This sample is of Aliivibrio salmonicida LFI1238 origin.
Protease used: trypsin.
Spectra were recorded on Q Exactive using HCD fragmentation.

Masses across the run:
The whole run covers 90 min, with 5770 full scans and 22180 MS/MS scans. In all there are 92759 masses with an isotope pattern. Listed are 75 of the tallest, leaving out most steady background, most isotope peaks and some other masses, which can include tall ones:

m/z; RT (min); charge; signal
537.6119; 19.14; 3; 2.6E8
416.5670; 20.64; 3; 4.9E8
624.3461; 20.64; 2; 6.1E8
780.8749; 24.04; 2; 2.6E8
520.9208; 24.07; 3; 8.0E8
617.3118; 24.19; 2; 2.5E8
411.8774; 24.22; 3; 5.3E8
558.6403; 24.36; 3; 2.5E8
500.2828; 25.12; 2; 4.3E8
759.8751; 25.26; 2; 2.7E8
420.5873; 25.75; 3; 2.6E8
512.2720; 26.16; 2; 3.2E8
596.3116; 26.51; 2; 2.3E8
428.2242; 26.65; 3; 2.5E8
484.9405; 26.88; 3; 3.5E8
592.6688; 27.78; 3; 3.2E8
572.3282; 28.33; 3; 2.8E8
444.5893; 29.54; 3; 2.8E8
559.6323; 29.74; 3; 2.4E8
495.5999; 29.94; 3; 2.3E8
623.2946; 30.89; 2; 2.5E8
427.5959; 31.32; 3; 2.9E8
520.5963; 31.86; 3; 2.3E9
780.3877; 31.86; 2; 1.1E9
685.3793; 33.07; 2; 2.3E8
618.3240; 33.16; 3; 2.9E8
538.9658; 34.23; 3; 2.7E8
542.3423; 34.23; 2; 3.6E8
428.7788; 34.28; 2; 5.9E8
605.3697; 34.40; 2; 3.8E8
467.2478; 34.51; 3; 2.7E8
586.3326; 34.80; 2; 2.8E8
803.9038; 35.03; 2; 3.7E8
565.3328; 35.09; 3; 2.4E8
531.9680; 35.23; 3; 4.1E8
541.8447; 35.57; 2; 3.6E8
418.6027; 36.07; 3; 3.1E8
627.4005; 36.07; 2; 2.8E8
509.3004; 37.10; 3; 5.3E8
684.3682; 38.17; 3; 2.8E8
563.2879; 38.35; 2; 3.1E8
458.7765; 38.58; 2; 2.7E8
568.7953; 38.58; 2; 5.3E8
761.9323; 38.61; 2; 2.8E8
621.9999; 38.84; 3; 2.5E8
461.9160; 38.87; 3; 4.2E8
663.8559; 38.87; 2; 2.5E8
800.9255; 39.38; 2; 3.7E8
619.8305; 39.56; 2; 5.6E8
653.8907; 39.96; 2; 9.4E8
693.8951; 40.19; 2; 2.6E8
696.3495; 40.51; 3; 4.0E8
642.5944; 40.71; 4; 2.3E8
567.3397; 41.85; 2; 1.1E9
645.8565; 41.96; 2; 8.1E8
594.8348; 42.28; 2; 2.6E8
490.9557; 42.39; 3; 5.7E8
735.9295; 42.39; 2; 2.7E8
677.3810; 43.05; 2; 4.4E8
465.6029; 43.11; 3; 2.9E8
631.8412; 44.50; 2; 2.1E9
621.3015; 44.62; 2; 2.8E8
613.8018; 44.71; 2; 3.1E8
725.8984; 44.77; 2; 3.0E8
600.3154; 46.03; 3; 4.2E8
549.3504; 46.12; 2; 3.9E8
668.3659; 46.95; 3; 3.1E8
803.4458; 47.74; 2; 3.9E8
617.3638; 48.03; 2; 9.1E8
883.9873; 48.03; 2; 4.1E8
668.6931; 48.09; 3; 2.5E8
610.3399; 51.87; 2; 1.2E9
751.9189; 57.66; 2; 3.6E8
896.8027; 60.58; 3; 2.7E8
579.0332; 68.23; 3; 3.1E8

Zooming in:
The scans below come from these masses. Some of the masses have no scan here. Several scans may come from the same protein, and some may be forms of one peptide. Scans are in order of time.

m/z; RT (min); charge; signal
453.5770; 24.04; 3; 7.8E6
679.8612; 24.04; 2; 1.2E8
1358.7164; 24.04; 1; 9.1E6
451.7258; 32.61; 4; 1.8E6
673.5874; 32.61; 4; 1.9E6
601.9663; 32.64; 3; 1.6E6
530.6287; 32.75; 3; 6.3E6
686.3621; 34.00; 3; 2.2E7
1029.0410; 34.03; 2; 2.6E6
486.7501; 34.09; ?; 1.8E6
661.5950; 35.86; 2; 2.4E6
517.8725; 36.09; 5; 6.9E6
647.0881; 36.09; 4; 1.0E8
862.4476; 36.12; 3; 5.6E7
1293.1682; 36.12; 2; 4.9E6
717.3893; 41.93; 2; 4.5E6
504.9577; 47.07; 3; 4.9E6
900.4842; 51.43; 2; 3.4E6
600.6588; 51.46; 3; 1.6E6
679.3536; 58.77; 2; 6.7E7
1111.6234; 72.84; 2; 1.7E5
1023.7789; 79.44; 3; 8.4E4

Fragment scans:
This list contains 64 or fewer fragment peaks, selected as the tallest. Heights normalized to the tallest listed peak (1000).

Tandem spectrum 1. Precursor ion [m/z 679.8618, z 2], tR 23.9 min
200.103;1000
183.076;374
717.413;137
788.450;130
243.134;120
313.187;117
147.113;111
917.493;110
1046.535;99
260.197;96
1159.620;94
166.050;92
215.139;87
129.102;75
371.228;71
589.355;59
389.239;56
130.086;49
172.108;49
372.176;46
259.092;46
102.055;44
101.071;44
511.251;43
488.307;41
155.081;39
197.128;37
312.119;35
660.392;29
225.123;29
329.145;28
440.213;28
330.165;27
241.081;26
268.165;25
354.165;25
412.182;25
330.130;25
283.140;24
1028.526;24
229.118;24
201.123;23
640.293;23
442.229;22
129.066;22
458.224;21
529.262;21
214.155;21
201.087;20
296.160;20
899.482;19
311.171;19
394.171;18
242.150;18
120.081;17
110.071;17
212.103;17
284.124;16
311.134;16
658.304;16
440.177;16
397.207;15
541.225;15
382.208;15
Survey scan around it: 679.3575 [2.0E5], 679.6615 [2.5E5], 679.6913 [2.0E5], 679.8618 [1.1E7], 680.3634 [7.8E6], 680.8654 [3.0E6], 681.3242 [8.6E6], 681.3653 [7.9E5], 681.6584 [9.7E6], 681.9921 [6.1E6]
First choice: AQLEEAGATVEIK
Certainty: 0.99
Alternative assignments: none in contention
Protein: Large ribosomal subunit protein bL12 (rplL, B6ENR4)
Ions assigned:
y1 +K: 147.11
y2 +I: 260.20
y3 +E: 389.24
y4 +V: 488.31
y5 +T: 589.36
y6 +A: 660.39
y7 +G: 717.41
y8 +A: 788.45
y9 +E: 917.49
y10 +E: 1046.54
y11 +L: 1159.62
b2 +AQ: 200.10
b3 +L: 313.19
b4 +E: 442.23
y1-H2O: 129.10
y1-NH3: 130.09
y3-H2O: 371.23
y9-H2O: 899.48
y10-H2O: 1028.53
b2-NH3: 183.08
b3-NH3: 296.16
a2: 172.11
internal AG: 129.07
internal EA: 201.09
internal TV: 201.12
internal QL-CO: 214.16
internal LE-CO: 215.14
internal LE-H2O: 225.12
internal VE: 229.12
internal EE-H2O: 241.08
internal QL: 242.15
internal LE: 243.13
internal EE: 259.09
internal EEA-H2O: 312.12
internal EAGA: 329.15
internal EEA: 330.13
internal TVE: 330.17
internal LEE-H2O: 354.17
internal LEE: 372.18
immonium Q: 101.07
immonium E: 102.06

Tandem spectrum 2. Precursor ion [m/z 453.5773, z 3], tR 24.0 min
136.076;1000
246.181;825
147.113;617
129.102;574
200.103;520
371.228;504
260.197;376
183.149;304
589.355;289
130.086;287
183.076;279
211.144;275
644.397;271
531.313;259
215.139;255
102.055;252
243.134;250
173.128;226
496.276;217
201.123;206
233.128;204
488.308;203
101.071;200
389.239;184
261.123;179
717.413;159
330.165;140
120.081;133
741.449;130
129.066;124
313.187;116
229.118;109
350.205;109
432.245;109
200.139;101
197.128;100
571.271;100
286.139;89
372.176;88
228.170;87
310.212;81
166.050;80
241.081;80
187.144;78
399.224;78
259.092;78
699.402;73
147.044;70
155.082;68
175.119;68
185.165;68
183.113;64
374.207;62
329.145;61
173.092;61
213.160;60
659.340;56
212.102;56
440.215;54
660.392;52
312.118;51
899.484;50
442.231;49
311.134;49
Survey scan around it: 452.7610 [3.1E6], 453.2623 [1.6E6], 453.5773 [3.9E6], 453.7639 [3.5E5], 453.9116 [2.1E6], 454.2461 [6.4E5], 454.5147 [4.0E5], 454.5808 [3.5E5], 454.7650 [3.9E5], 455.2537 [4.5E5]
Same neutral mass as scan 1, in a different charge state and at about the same time. Shared peaks include that scan's b4, y1, y2, y3, y4, y5, y6 and y7.
First choice: AQLEEAGATVEIK
Certainty: 0.99
Alternative assignments: none in contention
Protein: Large ribosomal subunit protein bL12 (rplL, B6ENR4)
Ions assigned:
y1 +K: 147.11
y2 +I: 260.20
y3 +E: 389.24
y4 +V: 488.31
y5 +T: 589.36
y6 +A: 660.39
y7 +G: 717.41
b2 +AQ: 200.10
b3 +L: 313.19
b4 +E: 442.23
b5 +E: 571.27
y1-H2O: 129.10
y1-NH3: 130.09
y3-H2O: 371.23
y7-H2O: 699.40
y7-H2O 2+: 350.21
y9-H2O: 899.48
b2-NH3: 183.08
internal EAGA: 329.15
internal TVE: 330.17
internal LEE: 372.18
immonium Q: 101.07
immonium E: 102.06
Probable co-eluting peptide: YPLVADVK, 2+, precursor 452.76. Ions: y2 246.18, b2 261.12, b3 374.21, y4 432.25, y5 531.31, y6 644.40, b6 659.34, y7 741.45

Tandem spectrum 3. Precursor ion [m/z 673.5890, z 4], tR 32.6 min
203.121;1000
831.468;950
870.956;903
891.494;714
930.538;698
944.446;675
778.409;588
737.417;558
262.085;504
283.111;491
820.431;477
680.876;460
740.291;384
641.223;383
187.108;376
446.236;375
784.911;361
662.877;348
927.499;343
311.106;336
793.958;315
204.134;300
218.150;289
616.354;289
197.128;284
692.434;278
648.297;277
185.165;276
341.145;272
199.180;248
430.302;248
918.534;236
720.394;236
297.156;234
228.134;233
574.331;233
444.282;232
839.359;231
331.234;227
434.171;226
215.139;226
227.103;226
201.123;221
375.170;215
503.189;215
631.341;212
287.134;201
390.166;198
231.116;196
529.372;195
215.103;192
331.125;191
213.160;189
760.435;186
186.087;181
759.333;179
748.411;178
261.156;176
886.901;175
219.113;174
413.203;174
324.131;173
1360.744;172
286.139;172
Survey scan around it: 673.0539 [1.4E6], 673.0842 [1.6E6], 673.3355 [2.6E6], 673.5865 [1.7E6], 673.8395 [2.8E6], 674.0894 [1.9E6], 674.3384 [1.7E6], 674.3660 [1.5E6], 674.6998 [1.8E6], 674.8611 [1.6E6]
First choice: GEHEDKM(+15.99)LSIIHSYDPEYVVLAK with an M+2 precursor
Certainty: 0.90
Alternative assignments: none in contention
Protein: Formyltetrahydrofolate deformylase (purU, B6EI15)
Ions assigned:
y2 +AK: 218.15
y3 +L: 331.23
y4 +V: 430.30
y5 +V: 529.37
y6 +Y: 692.43
y8 +PE: 918.53
b3 +GEH: 324.13
y2-NH3: 201.12

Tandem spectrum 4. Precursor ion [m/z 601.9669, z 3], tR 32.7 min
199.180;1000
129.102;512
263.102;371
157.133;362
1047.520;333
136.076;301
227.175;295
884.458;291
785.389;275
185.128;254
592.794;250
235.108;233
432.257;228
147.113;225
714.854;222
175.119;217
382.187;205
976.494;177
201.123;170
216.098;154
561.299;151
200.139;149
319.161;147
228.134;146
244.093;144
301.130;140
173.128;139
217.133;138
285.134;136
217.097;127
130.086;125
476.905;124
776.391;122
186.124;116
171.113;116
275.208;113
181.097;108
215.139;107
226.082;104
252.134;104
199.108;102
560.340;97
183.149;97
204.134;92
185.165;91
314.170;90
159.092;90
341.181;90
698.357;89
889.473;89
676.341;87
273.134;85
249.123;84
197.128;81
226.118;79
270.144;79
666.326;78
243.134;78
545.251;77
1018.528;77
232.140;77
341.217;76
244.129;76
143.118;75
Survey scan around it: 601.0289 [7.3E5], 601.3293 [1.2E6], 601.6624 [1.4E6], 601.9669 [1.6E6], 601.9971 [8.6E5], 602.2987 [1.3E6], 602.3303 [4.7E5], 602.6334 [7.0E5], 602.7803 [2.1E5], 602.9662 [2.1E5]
First choice: FDIPFHYVSHEGLSR
Certainty: 0.99
Alternative assignments: none in contention
Protein: Formyltetrahydrofolate deformylase (purU, B6EI15)
Ions assigned:
y1 +R: 175.12
y4 +GLS: 432.26
y5 +E: 561.30
y6 +H: 698.36
y7 +S: 785.39
y8 +V: 884.46
y9 +Y: 1047.52
y10 2+ +H: 592.79
y11 2+ +F: 666.33
y12 2+ +P: 714.85
y12 3+: 476.91
b2 +FD: 263.10
a2: 235.11
internal PFH: 382.19
internal PFHY: 545.25
immonium Y: 136.08

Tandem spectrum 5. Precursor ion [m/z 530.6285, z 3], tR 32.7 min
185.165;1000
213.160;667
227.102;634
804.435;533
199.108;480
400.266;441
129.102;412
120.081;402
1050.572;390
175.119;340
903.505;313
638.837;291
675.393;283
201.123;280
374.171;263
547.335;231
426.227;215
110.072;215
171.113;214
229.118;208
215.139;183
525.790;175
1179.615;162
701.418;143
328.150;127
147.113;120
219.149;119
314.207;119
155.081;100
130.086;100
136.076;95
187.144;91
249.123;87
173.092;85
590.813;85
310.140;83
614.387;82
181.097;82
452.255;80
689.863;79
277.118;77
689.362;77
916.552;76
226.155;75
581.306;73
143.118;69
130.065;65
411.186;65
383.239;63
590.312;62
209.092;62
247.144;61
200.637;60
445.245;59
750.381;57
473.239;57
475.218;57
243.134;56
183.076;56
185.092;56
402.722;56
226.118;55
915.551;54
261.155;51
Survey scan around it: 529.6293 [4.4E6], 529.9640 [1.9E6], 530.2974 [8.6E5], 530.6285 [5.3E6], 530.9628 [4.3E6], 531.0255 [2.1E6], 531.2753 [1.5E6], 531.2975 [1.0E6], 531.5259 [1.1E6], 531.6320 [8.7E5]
First choice: VLTPEFVEQFPKR
Certainty: 0.99
Alternative assignments: none in contention
Protein: Formyltetrahydrofolate deformylase (purU, B6EI15)
Ions assigned:
y1 +R: 175.12
y3 +PK: 400.27
y3 2+: 200.64
y4 +F: 547.34
y5 +Q: 675.39
y6 +E: 804.44
y6 2+: 402.72
y7 +V: 903.51
y7 2+: 452.26
y8 +F: 1050.57
y8 2+: 525.79
y9 +E: 1179.62
y9 2+: 590.31
y10 2+ +P: 638.84
y10 3+: 426.23
y11 2+ +T: 689.36
b2 +VL: 213.16
b3 +T: 314.21
y3-NH3: 383.24
y9-H2O 2+: 581.31
a2: 185.17
internal TP-CO: 171.11
internal TP-H2O: 181.10
internal LT-CO: 187.14
internal TP: 199.11
internal VE-CO: 201.12
internal PE-H2O: 209.09
internal LT: 215.14
internal FV-CO: 219.15
internal PK: 226.16
internal PE: 227.10
internal VE: 229.12
internal FV: 247.14
internal EF-CO: 249.12
internal EF: 277.12
internal TPE-H2O: 310.14
internal TPE: 328.15
internal PEF: 374.17
internal PEFV: 473.24
internal TPEF: 475.22
immonium F: 120.08
y9 2+ isotope: 590.81
y11 2+ isotope: 689.86

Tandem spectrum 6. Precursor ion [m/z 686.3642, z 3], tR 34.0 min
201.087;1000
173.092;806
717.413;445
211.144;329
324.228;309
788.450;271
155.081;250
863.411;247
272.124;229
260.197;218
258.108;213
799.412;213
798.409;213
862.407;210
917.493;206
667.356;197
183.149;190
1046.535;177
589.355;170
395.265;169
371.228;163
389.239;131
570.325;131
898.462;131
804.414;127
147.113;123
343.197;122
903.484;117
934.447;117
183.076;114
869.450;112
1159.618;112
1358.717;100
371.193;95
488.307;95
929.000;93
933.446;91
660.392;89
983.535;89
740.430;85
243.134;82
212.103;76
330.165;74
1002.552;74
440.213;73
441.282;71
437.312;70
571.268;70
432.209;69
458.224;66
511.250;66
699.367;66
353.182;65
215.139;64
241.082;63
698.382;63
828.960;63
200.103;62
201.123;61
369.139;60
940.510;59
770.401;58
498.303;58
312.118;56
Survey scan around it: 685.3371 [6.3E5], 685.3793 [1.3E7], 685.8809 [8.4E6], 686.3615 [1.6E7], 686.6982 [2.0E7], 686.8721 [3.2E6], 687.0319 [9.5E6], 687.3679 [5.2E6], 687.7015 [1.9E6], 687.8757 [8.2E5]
Relative to scan 2, the neutral mass is about 698.36 Da heavier. The peaks in common include that scan's y1, y2, y3, y4, y5, y6 and y7. Shifted by that mass: scan 2's b2 to 898.46 (b9 here).
First choice: AEAEGLKAQLEEAGATVEIK
Certainty: 0.99
Alternative assignments: none in contention
Protein: Large ribosomal subunit protein bL12 (rplL, B6ENR4)
Ions assigned:
y1 +K: 147.11
y2 +I: 260.20
y3 +E: 389.24
y4 +V: 488.31
y5 +T: 589.36
y6 +A: 660.39
y7 +G: 717.41
y8 +A: 788.45
y9 +E: 917.49
y10 +E: 1046.54
y11 +L: 1159.62
y13 +AQ: 1358.72
y16 2+ +GLK: 828.96
y18 2+ +AE: 929.00
b2 +AE: 201.09
b3 +A: 272.12
b6 +EGL: 571.27
b7 +K: 699.37
b8 +A: 770.40
b9 +Q: 898.46
y3-H2O: 371.23
b2-H2O: 183.08
a2: 173.09
internal AQ: 200.10
internal TV: 201.12
internal LE-CO: 215.14
internal LE: 243.13
internal AEG: 258.11
internal TVE: 330.17
internal QLE-H2O: 353.18
internal QLE: 371.19
internal LKAQ: 441.28
Probable co-eluting peptide: LPLLAPM(+15.99)SEVAGR, 2+, precursor 685.38. Ions: b2 211.14, b3 324.23, b4 437.31, y8 862.41, y9 933.45

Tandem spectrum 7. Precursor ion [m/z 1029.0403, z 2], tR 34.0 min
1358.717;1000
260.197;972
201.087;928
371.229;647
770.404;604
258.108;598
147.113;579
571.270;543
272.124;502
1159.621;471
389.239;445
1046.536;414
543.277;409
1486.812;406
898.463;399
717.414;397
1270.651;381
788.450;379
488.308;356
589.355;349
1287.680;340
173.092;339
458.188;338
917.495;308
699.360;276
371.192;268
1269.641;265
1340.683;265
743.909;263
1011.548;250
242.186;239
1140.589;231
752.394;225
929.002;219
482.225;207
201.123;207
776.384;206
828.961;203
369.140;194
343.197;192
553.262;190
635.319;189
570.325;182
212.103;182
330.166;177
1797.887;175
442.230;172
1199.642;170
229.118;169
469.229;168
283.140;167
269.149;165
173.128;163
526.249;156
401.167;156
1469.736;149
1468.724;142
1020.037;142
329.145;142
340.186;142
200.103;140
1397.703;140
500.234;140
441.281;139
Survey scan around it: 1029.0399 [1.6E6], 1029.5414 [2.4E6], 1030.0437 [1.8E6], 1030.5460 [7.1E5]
The same neutral mass as scan 6, at another charge and at about the same time. The peaks in common include that scan's y7, y8, y9, y10, y11, y13, y16 2+ and y18 2+.
First choice: AEAEGLKAQLEEAGATVEIK
Certainty: 0.99
Alternative assignments: none in contention
Protein: Large ribosomal subunit protein bL12 (rplL, B6ENR4)
Ions assigned:
y1 +K: 147.11
y2 +I: 260.20
y3 +E: 389.24
y4 +V: 488.31
y5 +T: 589.36
y7 +GA: 717.41
y8 +A: 788.45
y9 +E: 917.50
y10 +E: 1046.54
y11 +L: 1159.62
y12 +Q: 1287.68
y13 +A: 1358.72
y14 +K: 1486.81
y14 2+: 743.91
y16 2+ +GL: 828.96
y18 2+ +AE: 929.00
b2 +AE: 201.09
b3 +A: 272.12
b4 +E: 401.17
b5 +G: 458.19
b6 +L: 571.27
b7 +K: 699.36
b8 +A: 770.40
b9 +Q: 898.46
b10 +L: 1011.55
b11 +E: 1140.59
b12 +E: 1269.64
b12 2+: 635.32
b15 +AGA: 1468.72
b18 +TVE: 1797.89
y2-H2O: 242.19
y3-H2O: 371.23
y12-NH3: 1270.65
b6-H2O: 553.26
b8-H2O: 752.39
b16-H2O 2+: 776.38
a2: 173.09
a6: 543.28
precursor-H2O 2+: 1020.04
internal TV-CO: 173.13
internal AQ: 200.10
internal TV: 201.12
internal VE: 229.12
internal AEG: 258.11
internal EAGA: 329.15
internal TVE: 330.17
internal QLE: 371.19
internal LKAQ: 441.28
internal AQLE: 442.23
internal QLEE: 500.23
b15 isotope: 1469.74

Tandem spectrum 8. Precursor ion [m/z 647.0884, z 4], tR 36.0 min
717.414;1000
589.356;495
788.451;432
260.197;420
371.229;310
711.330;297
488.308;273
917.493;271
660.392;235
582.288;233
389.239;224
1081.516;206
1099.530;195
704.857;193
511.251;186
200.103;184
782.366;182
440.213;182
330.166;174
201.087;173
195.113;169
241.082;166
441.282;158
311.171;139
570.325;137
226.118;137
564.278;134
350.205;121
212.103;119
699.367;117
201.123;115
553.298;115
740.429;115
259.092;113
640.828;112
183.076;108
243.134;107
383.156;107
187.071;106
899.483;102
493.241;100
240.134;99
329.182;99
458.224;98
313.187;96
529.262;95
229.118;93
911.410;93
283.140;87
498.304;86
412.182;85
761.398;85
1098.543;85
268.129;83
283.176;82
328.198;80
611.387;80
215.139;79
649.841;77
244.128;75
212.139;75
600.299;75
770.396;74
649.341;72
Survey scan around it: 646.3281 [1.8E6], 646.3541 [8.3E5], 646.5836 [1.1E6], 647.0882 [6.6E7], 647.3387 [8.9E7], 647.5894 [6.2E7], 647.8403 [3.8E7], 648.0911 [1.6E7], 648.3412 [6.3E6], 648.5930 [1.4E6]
Against scan 6, the neutral mass is about 528.25 Da heavier. The peaks in common include that scan's y2, y3, y4, y5, y6, y7, y8 and y9. Shifted by that mass: that scan's b6 to 1099.53 (b11 here).
First choice: EGVDKAEAEGLKAQLEEAGATVEIK
Certainty: 0.99
Alternative assignments: none in contention
Protein: Large ribosomal subunit protein bL12 (rplL, B6ENR4)
Ions assigned:
y2 +IK: 260.20
y3 +E: 389.24
y4 +V: 488.31
y5 +T: 589.36
y6 +A: 660.39
y7 +G: 717.41
y8 +A: 788.45
y9 +E: 917.49
b2 +EG: 187.07
b5 +VDK: 529.26
b6 +A: 600.30
b11: 1099.53
y3-H2O: 371.23
y7-H2O 2+: 350.21
y9-H2O: 899.48
b3-H2O: 268.13
b4-H2O: 383.16
b5-H2O: 511.25
b6-H2O: 582.29
b7-H2O: 711.33
b8-H2O: 782.37
b9-H2O: 911.41
b11-H2O: 1081.52
b13-H2O 2+: 640.83
b14-H2O 2+: 704.86
b15-H2O 2+: 761.40
internal AE-H2O: 183.08
internal AQ: 200.10
internal AE: 201.09
internal TV: 201.12
internal LE-CO: 215.14
internal VE: 229.12
internal EE-H2O: 241.08
internal LE: 243.13
internal DK: 244.13
internal EE: 259.09
internal KAE-H2O: 311.17
internal AQL: 313.19
internal KAQ: 328.20
internal KAE: 329.18
internal TVE: 330.17
internal LKAQ: 441.28

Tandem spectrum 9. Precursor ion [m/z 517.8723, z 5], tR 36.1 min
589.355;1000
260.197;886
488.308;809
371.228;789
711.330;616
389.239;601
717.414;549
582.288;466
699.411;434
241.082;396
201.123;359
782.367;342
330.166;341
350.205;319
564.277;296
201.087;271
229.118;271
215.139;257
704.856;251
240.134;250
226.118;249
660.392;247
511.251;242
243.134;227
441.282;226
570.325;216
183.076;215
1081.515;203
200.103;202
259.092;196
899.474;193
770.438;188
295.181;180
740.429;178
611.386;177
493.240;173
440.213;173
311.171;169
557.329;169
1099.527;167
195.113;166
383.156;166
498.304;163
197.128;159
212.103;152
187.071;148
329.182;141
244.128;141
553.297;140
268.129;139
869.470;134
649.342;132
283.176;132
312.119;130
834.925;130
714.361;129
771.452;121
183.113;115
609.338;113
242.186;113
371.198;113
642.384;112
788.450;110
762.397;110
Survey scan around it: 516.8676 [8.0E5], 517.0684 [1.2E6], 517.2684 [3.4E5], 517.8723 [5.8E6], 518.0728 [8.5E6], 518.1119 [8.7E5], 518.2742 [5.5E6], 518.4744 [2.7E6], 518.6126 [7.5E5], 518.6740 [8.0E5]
The same neutral mass as scan 8, at another charge and at about the same time. Recurring here: scan 8's b11, y2, y3, y4, y5, y6, y7 and y8.
First choice: EGVDKAEAEGLKAQLEEAGATVEIK
Certainty: 0.90
Alternative assignments: none in contention
Protein: Large ribosomal subunit protein bL12 (rplL, B6ENR4)
Ions assigned:
y2 +IK: 260.20
y3 +E: 389.24
y4 +V: 488.31
y5 +T: 589.36
y5 2+: 295.18
y6 +A: 660.39
y7 +G: 717.41
y8 +A: 788.45
b2 +EG: 187.07
b11: 1099.53
b16 2+: 834.93
y2-H2O: 242.19
y3-H2O: 371.23
y6-H2O: 642.38
y7-H2O 2+: 350.21
y8-H2O: 770.44
b3-H2O: 268.13
b4-H2O: 383.16
b5-H2O: 511.25
b6-H2O: 582.29
b7-H2O: 711.33
b8-H2O: 782.37
b11-H2O: 1081.52
b14-H2O 2+: 704.86
internal AE-H2O: 183.08
internal TV-H2O: 183.11
internal AQ: 200.10
internal AE: 201.09
internal TV: 201.12
internal LE-CO: 215.14
internal VE: 229.12
internal EE-H2O: 241.08
internal LE: 243.13
internal DK: 244.13
internal EE: 259.09
internal KAE-H2O: 311.17
internal KAE: 329.18
internal TVE: 330.17
internal LKAQ: 441.28

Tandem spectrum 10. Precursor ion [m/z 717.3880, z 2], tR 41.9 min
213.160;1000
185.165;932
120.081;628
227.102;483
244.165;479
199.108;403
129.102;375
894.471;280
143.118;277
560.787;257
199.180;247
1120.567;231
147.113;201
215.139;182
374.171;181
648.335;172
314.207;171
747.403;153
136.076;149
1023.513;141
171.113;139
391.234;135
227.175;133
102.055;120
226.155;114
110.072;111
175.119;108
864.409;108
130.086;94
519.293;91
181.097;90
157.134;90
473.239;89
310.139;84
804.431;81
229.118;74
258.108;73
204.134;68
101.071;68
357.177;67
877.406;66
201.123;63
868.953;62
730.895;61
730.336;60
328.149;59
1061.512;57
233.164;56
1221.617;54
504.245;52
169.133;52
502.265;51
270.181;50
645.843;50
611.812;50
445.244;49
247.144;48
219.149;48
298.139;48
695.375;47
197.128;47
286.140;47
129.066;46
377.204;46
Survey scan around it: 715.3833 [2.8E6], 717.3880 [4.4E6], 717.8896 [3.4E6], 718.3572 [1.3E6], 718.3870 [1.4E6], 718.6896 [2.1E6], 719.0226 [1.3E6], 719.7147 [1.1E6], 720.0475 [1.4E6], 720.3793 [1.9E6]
Compared with scan 5, the neutral mass is about 156.10 Da lighter. The peaks in common include that scan's b2 and b3. Moved by the same mass: scan 5's y3 to 244.17 (y2 here), y4 to 391.23 (y3 here), y5 to 519.29 (y4 here), y6 to 648.34 (y5 here), y7 to 747.40 (y6 here).
First choice: VLTPEFVEQFPK
Certainty: 0.99
Alternative assignments: none in contention
Protein: Formyltetrahydrofolate deformylase (purU, B6EI15)
Ions assigned:
y1 +K: 147.11
y2 +P: 244.17
y3 +F: 391.23
y4 +Q: 519.29
y5 +E: 648.34
y6 +V: 747.40
y7 +F: 894.47
y8 +E: 1023.51
y9 +P: 1120.57
y9 2+: 560.79
y10 +T: 1221.62
b2 +VL: 213.16
b3 +T: 314.21
y1-H2O: 129.10
y1-NH3: 130.09
y2-H2O: 226.16
y4-NH3: 502.27
a2: 185.17
internal TP-CO: 171.11
internal TP-H2O: 181.10
internal LT-H2O: 197.13
internal TP: 199.11
internal VE-CO: 201.12
internal LT: 215.14
internal FV-CO: 219.15
internal PE: 227.10
internal VE: 229.12
internal FV: 247.14
internal EQ: 258.11
internal TPE-H2O: 310.14
internal TPE: 328.15
internal VEQ: 357.18
internal PEF: 374.17
internal PEFV: 473.24
internal FVEQ: 504.25
internal PEFVEQ: 730.34
immonium Q: 101.07
immonium E: 102.06
immonium F: 120.08

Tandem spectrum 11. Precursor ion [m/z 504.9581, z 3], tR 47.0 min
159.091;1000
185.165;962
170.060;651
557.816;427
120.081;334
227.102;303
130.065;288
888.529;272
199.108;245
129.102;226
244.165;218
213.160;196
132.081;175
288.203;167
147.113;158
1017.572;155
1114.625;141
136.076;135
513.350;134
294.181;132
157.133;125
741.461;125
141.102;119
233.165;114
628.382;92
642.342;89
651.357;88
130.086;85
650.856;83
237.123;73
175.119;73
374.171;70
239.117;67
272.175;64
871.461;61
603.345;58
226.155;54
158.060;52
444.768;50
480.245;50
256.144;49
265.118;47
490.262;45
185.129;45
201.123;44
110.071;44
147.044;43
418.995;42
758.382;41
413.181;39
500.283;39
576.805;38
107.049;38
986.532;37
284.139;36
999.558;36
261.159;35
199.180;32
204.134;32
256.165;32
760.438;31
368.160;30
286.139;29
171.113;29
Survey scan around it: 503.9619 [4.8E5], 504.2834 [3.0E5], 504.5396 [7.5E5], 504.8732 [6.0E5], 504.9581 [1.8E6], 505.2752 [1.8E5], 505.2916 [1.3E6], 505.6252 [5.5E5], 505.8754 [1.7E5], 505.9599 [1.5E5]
First choice: VIWPEFLDRLPK
Certainty: 0.99
Alternative assignments: none in contention
Protein: tRNA modification GTPase MnmE (mnmE, B6EP39)
Ions assigned:
y1 +K: 147.11
y2 +P: 244.17
y4 +RL: 513.35
y5 +D: 628.38
y6 +L: 741.46
y7 +F: 888.53
y7 2+: 444.77
y8 +E: 1017.57
y9 +P: 1114.63
y9 2+: 557.82
y10 2+ +W: 650.86
b2 +VI: 213.16
y1-H2O: 129.10
y1-NH3: 130.09
y2-H2O: 226.16
y8-H2O: 999.56
y8-H2O 2+: 500.28
y10-NH3 2+: 642.34
a2: 185.17
internal PE-CO: 199.11
internal PE: 227.10
internal FL-CO: 233.17
internal WP-CO: 256.14
internal FL: 261.16
internal WP: 284.14
internal PEF: 374.17
internal WPE: 413.18
internal PEFLDR: 758.38
immonium F: 120.08
immonium W: 159.09
y10 2+ isotope: 651.36

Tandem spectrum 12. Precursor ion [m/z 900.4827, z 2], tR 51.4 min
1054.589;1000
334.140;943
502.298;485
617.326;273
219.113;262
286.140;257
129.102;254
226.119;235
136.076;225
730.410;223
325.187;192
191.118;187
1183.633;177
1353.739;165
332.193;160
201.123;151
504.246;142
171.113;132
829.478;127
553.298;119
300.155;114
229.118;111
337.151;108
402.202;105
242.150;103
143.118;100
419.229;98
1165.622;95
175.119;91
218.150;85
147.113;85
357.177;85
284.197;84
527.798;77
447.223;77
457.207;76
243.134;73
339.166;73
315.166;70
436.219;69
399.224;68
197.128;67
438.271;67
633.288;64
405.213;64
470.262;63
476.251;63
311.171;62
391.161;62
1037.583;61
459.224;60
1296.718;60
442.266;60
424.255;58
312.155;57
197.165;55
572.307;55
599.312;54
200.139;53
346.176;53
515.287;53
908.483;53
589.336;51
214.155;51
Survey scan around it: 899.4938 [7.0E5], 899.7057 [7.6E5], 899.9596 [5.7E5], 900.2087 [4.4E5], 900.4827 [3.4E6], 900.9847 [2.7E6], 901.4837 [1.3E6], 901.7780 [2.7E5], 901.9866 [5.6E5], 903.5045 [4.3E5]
First choice: FADLGLEPQVLDGLNAK
Certainty: 0.99
Alternative assignments: none in contention
Protein: ATP-dependent RNA helicase RhlB (rhlB, B6EPA4)
Ions assigned:
y1 +K: 147.11
y2 +A: 218.15
y3 +N: 332.19
y5 +GL: 502.30
y7 +LD: 730.41
y8 +V: 829.48
y10 +PQ: 1054.59
y10 2+: 527.80
y12 +LE: 1296.72
y13 +G: 1353.74
b2 +FA: 219.11
b3 +D: 334.14
b4 +L: 447.22
b5 +G: 504.25
b6 +L: 617.33
b11: 1183.63
y1-H2O: 129.10
y2-H2O: 200.14
y2-NH3: 201.12
y3-NH3: 315.17
y9-H2O 2+: 470.26
b11-H2O: 1165.62
a2: 191.12
a4: 419.23
a5: 476.25
a6: 589.34
internal LG-CO: 143.12
internal LG: 171.11
internal PQ: 226.12
internal DL: 229.12
internal LE: 243.13
internal LGL: 284.20
internal DLG: 286.14
internal ADL: 300.16
internal PQV: 325.19
internal ADLG: 357.18
internal DLGL: 399.22
internal PQVL: 438.27
internal PQVLD: 553.30

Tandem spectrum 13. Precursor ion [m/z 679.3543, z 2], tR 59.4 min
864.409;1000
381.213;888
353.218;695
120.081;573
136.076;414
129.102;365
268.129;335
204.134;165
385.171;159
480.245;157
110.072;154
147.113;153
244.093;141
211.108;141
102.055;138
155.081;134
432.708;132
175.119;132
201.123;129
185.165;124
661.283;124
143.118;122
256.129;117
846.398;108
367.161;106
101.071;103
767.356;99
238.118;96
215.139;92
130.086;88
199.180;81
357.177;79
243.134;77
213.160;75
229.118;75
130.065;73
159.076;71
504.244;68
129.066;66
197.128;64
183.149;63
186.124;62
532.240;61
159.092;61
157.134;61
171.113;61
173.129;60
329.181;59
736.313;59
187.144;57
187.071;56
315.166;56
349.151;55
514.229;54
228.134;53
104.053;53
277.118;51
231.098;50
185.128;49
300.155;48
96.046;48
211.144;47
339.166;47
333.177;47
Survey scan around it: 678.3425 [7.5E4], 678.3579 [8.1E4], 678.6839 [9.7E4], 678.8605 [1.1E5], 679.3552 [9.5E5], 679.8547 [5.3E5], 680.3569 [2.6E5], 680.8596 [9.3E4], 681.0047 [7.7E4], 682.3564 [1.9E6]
First choice: unidentified

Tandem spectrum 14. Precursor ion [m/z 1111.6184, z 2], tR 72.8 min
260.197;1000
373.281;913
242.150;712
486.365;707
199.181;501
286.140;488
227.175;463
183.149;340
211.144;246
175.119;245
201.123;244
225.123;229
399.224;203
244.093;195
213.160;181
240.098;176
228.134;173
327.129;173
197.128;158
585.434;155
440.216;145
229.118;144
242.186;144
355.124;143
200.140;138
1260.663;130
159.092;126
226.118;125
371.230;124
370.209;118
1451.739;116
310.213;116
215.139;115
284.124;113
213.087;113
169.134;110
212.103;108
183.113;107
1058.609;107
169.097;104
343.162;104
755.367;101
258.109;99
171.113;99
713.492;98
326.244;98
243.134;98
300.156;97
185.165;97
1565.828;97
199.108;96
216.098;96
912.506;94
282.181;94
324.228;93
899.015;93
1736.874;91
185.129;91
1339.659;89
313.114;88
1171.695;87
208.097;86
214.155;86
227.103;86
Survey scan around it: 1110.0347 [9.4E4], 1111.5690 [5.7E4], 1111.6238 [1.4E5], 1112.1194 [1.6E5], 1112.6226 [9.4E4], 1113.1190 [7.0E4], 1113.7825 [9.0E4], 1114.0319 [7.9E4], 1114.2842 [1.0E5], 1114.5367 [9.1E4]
First choice: no confident match

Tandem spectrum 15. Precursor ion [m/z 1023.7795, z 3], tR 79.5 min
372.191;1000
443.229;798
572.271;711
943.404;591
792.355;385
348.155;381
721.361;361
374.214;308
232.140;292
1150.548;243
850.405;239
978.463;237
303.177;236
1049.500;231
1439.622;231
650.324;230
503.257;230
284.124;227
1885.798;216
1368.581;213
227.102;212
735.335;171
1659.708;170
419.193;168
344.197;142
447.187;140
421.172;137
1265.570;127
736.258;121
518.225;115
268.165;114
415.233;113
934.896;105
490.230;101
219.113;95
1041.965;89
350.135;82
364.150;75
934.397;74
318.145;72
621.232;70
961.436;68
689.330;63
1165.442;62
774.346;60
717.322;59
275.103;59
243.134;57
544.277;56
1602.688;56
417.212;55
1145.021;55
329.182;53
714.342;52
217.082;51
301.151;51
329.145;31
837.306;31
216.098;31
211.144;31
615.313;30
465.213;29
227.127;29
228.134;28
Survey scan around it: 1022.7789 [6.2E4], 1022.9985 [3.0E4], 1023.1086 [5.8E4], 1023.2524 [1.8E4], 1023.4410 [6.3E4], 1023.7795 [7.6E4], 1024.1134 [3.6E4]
First choice: not identified

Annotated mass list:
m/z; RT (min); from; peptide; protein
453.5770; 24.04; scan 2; AQLEEAGATVEIK; rplL
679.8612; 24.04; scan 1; AQLEEAGATVEIK; rplL
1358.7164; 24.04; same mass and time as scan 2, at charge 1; AQLEEAGATVEIK; rplL
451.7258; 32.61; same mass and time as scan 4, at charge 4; FDIPFHYVSHEGLSR; purU
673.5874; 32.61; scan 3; GEHEDKM(+15.99)LSIIHSYDPEYVVLAK with an M+2 precursor; purU
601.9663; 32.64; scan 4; FDIPFHYVSHEGLSR; purU
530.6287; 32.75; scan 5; VLTPEFVEQFPKR; purU
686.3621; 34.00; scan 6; AEAEGLKAQLEEAGATVEIK; rplL
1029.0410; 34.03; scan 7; AEAEGLKAQLEEAGATVEIK; rplL
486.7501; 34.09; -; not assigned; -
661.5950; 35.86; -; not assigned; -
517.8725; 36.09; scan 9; EGVDKAEAEGLKAQLEEAGATVEIK; rplL
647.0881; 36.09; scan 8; EGVDKAEAEGLKAQLEEAGATVEIK; rplL
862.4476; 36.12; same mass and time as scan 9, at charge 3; EGVDKAEAEGLKAQLEEAGATVEIK; rplL
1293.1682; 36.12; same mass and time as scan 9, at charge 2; EGVDKAEAEGLKAQLEEAGATVEIK; rplL
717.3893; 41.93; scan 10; VLTPEFVEQFPK; purU
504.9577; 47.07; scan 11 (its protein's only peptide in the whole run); VIWPEFLDRLPK; mnmE (rests on one peptide)
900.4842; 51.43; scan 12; FADLGLEPQVLDGLNAK; rhlB
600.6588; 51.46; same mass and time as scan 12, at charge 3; FADLGLEPQVLDGLNAK; rhlB
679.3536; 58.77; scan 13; not assigned; -
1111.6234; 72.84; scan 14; not assigned; -
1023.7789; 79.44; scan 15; not assigned; -

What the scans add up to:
- Scans 1, 2, 6, 7, 8 and 9: 3 peptides of Large ribosomal subunit protein bL12 (rplL, B6ENR4). These scans cover residues 97-121 of its 121 residues.
- Scans 3, 4, 5 and 10: 4 peptides of Formyltetrahydrofolate deformylase (purU, B6EI15). These scans cover residues 128-165 and 169-181 of its 277 residues.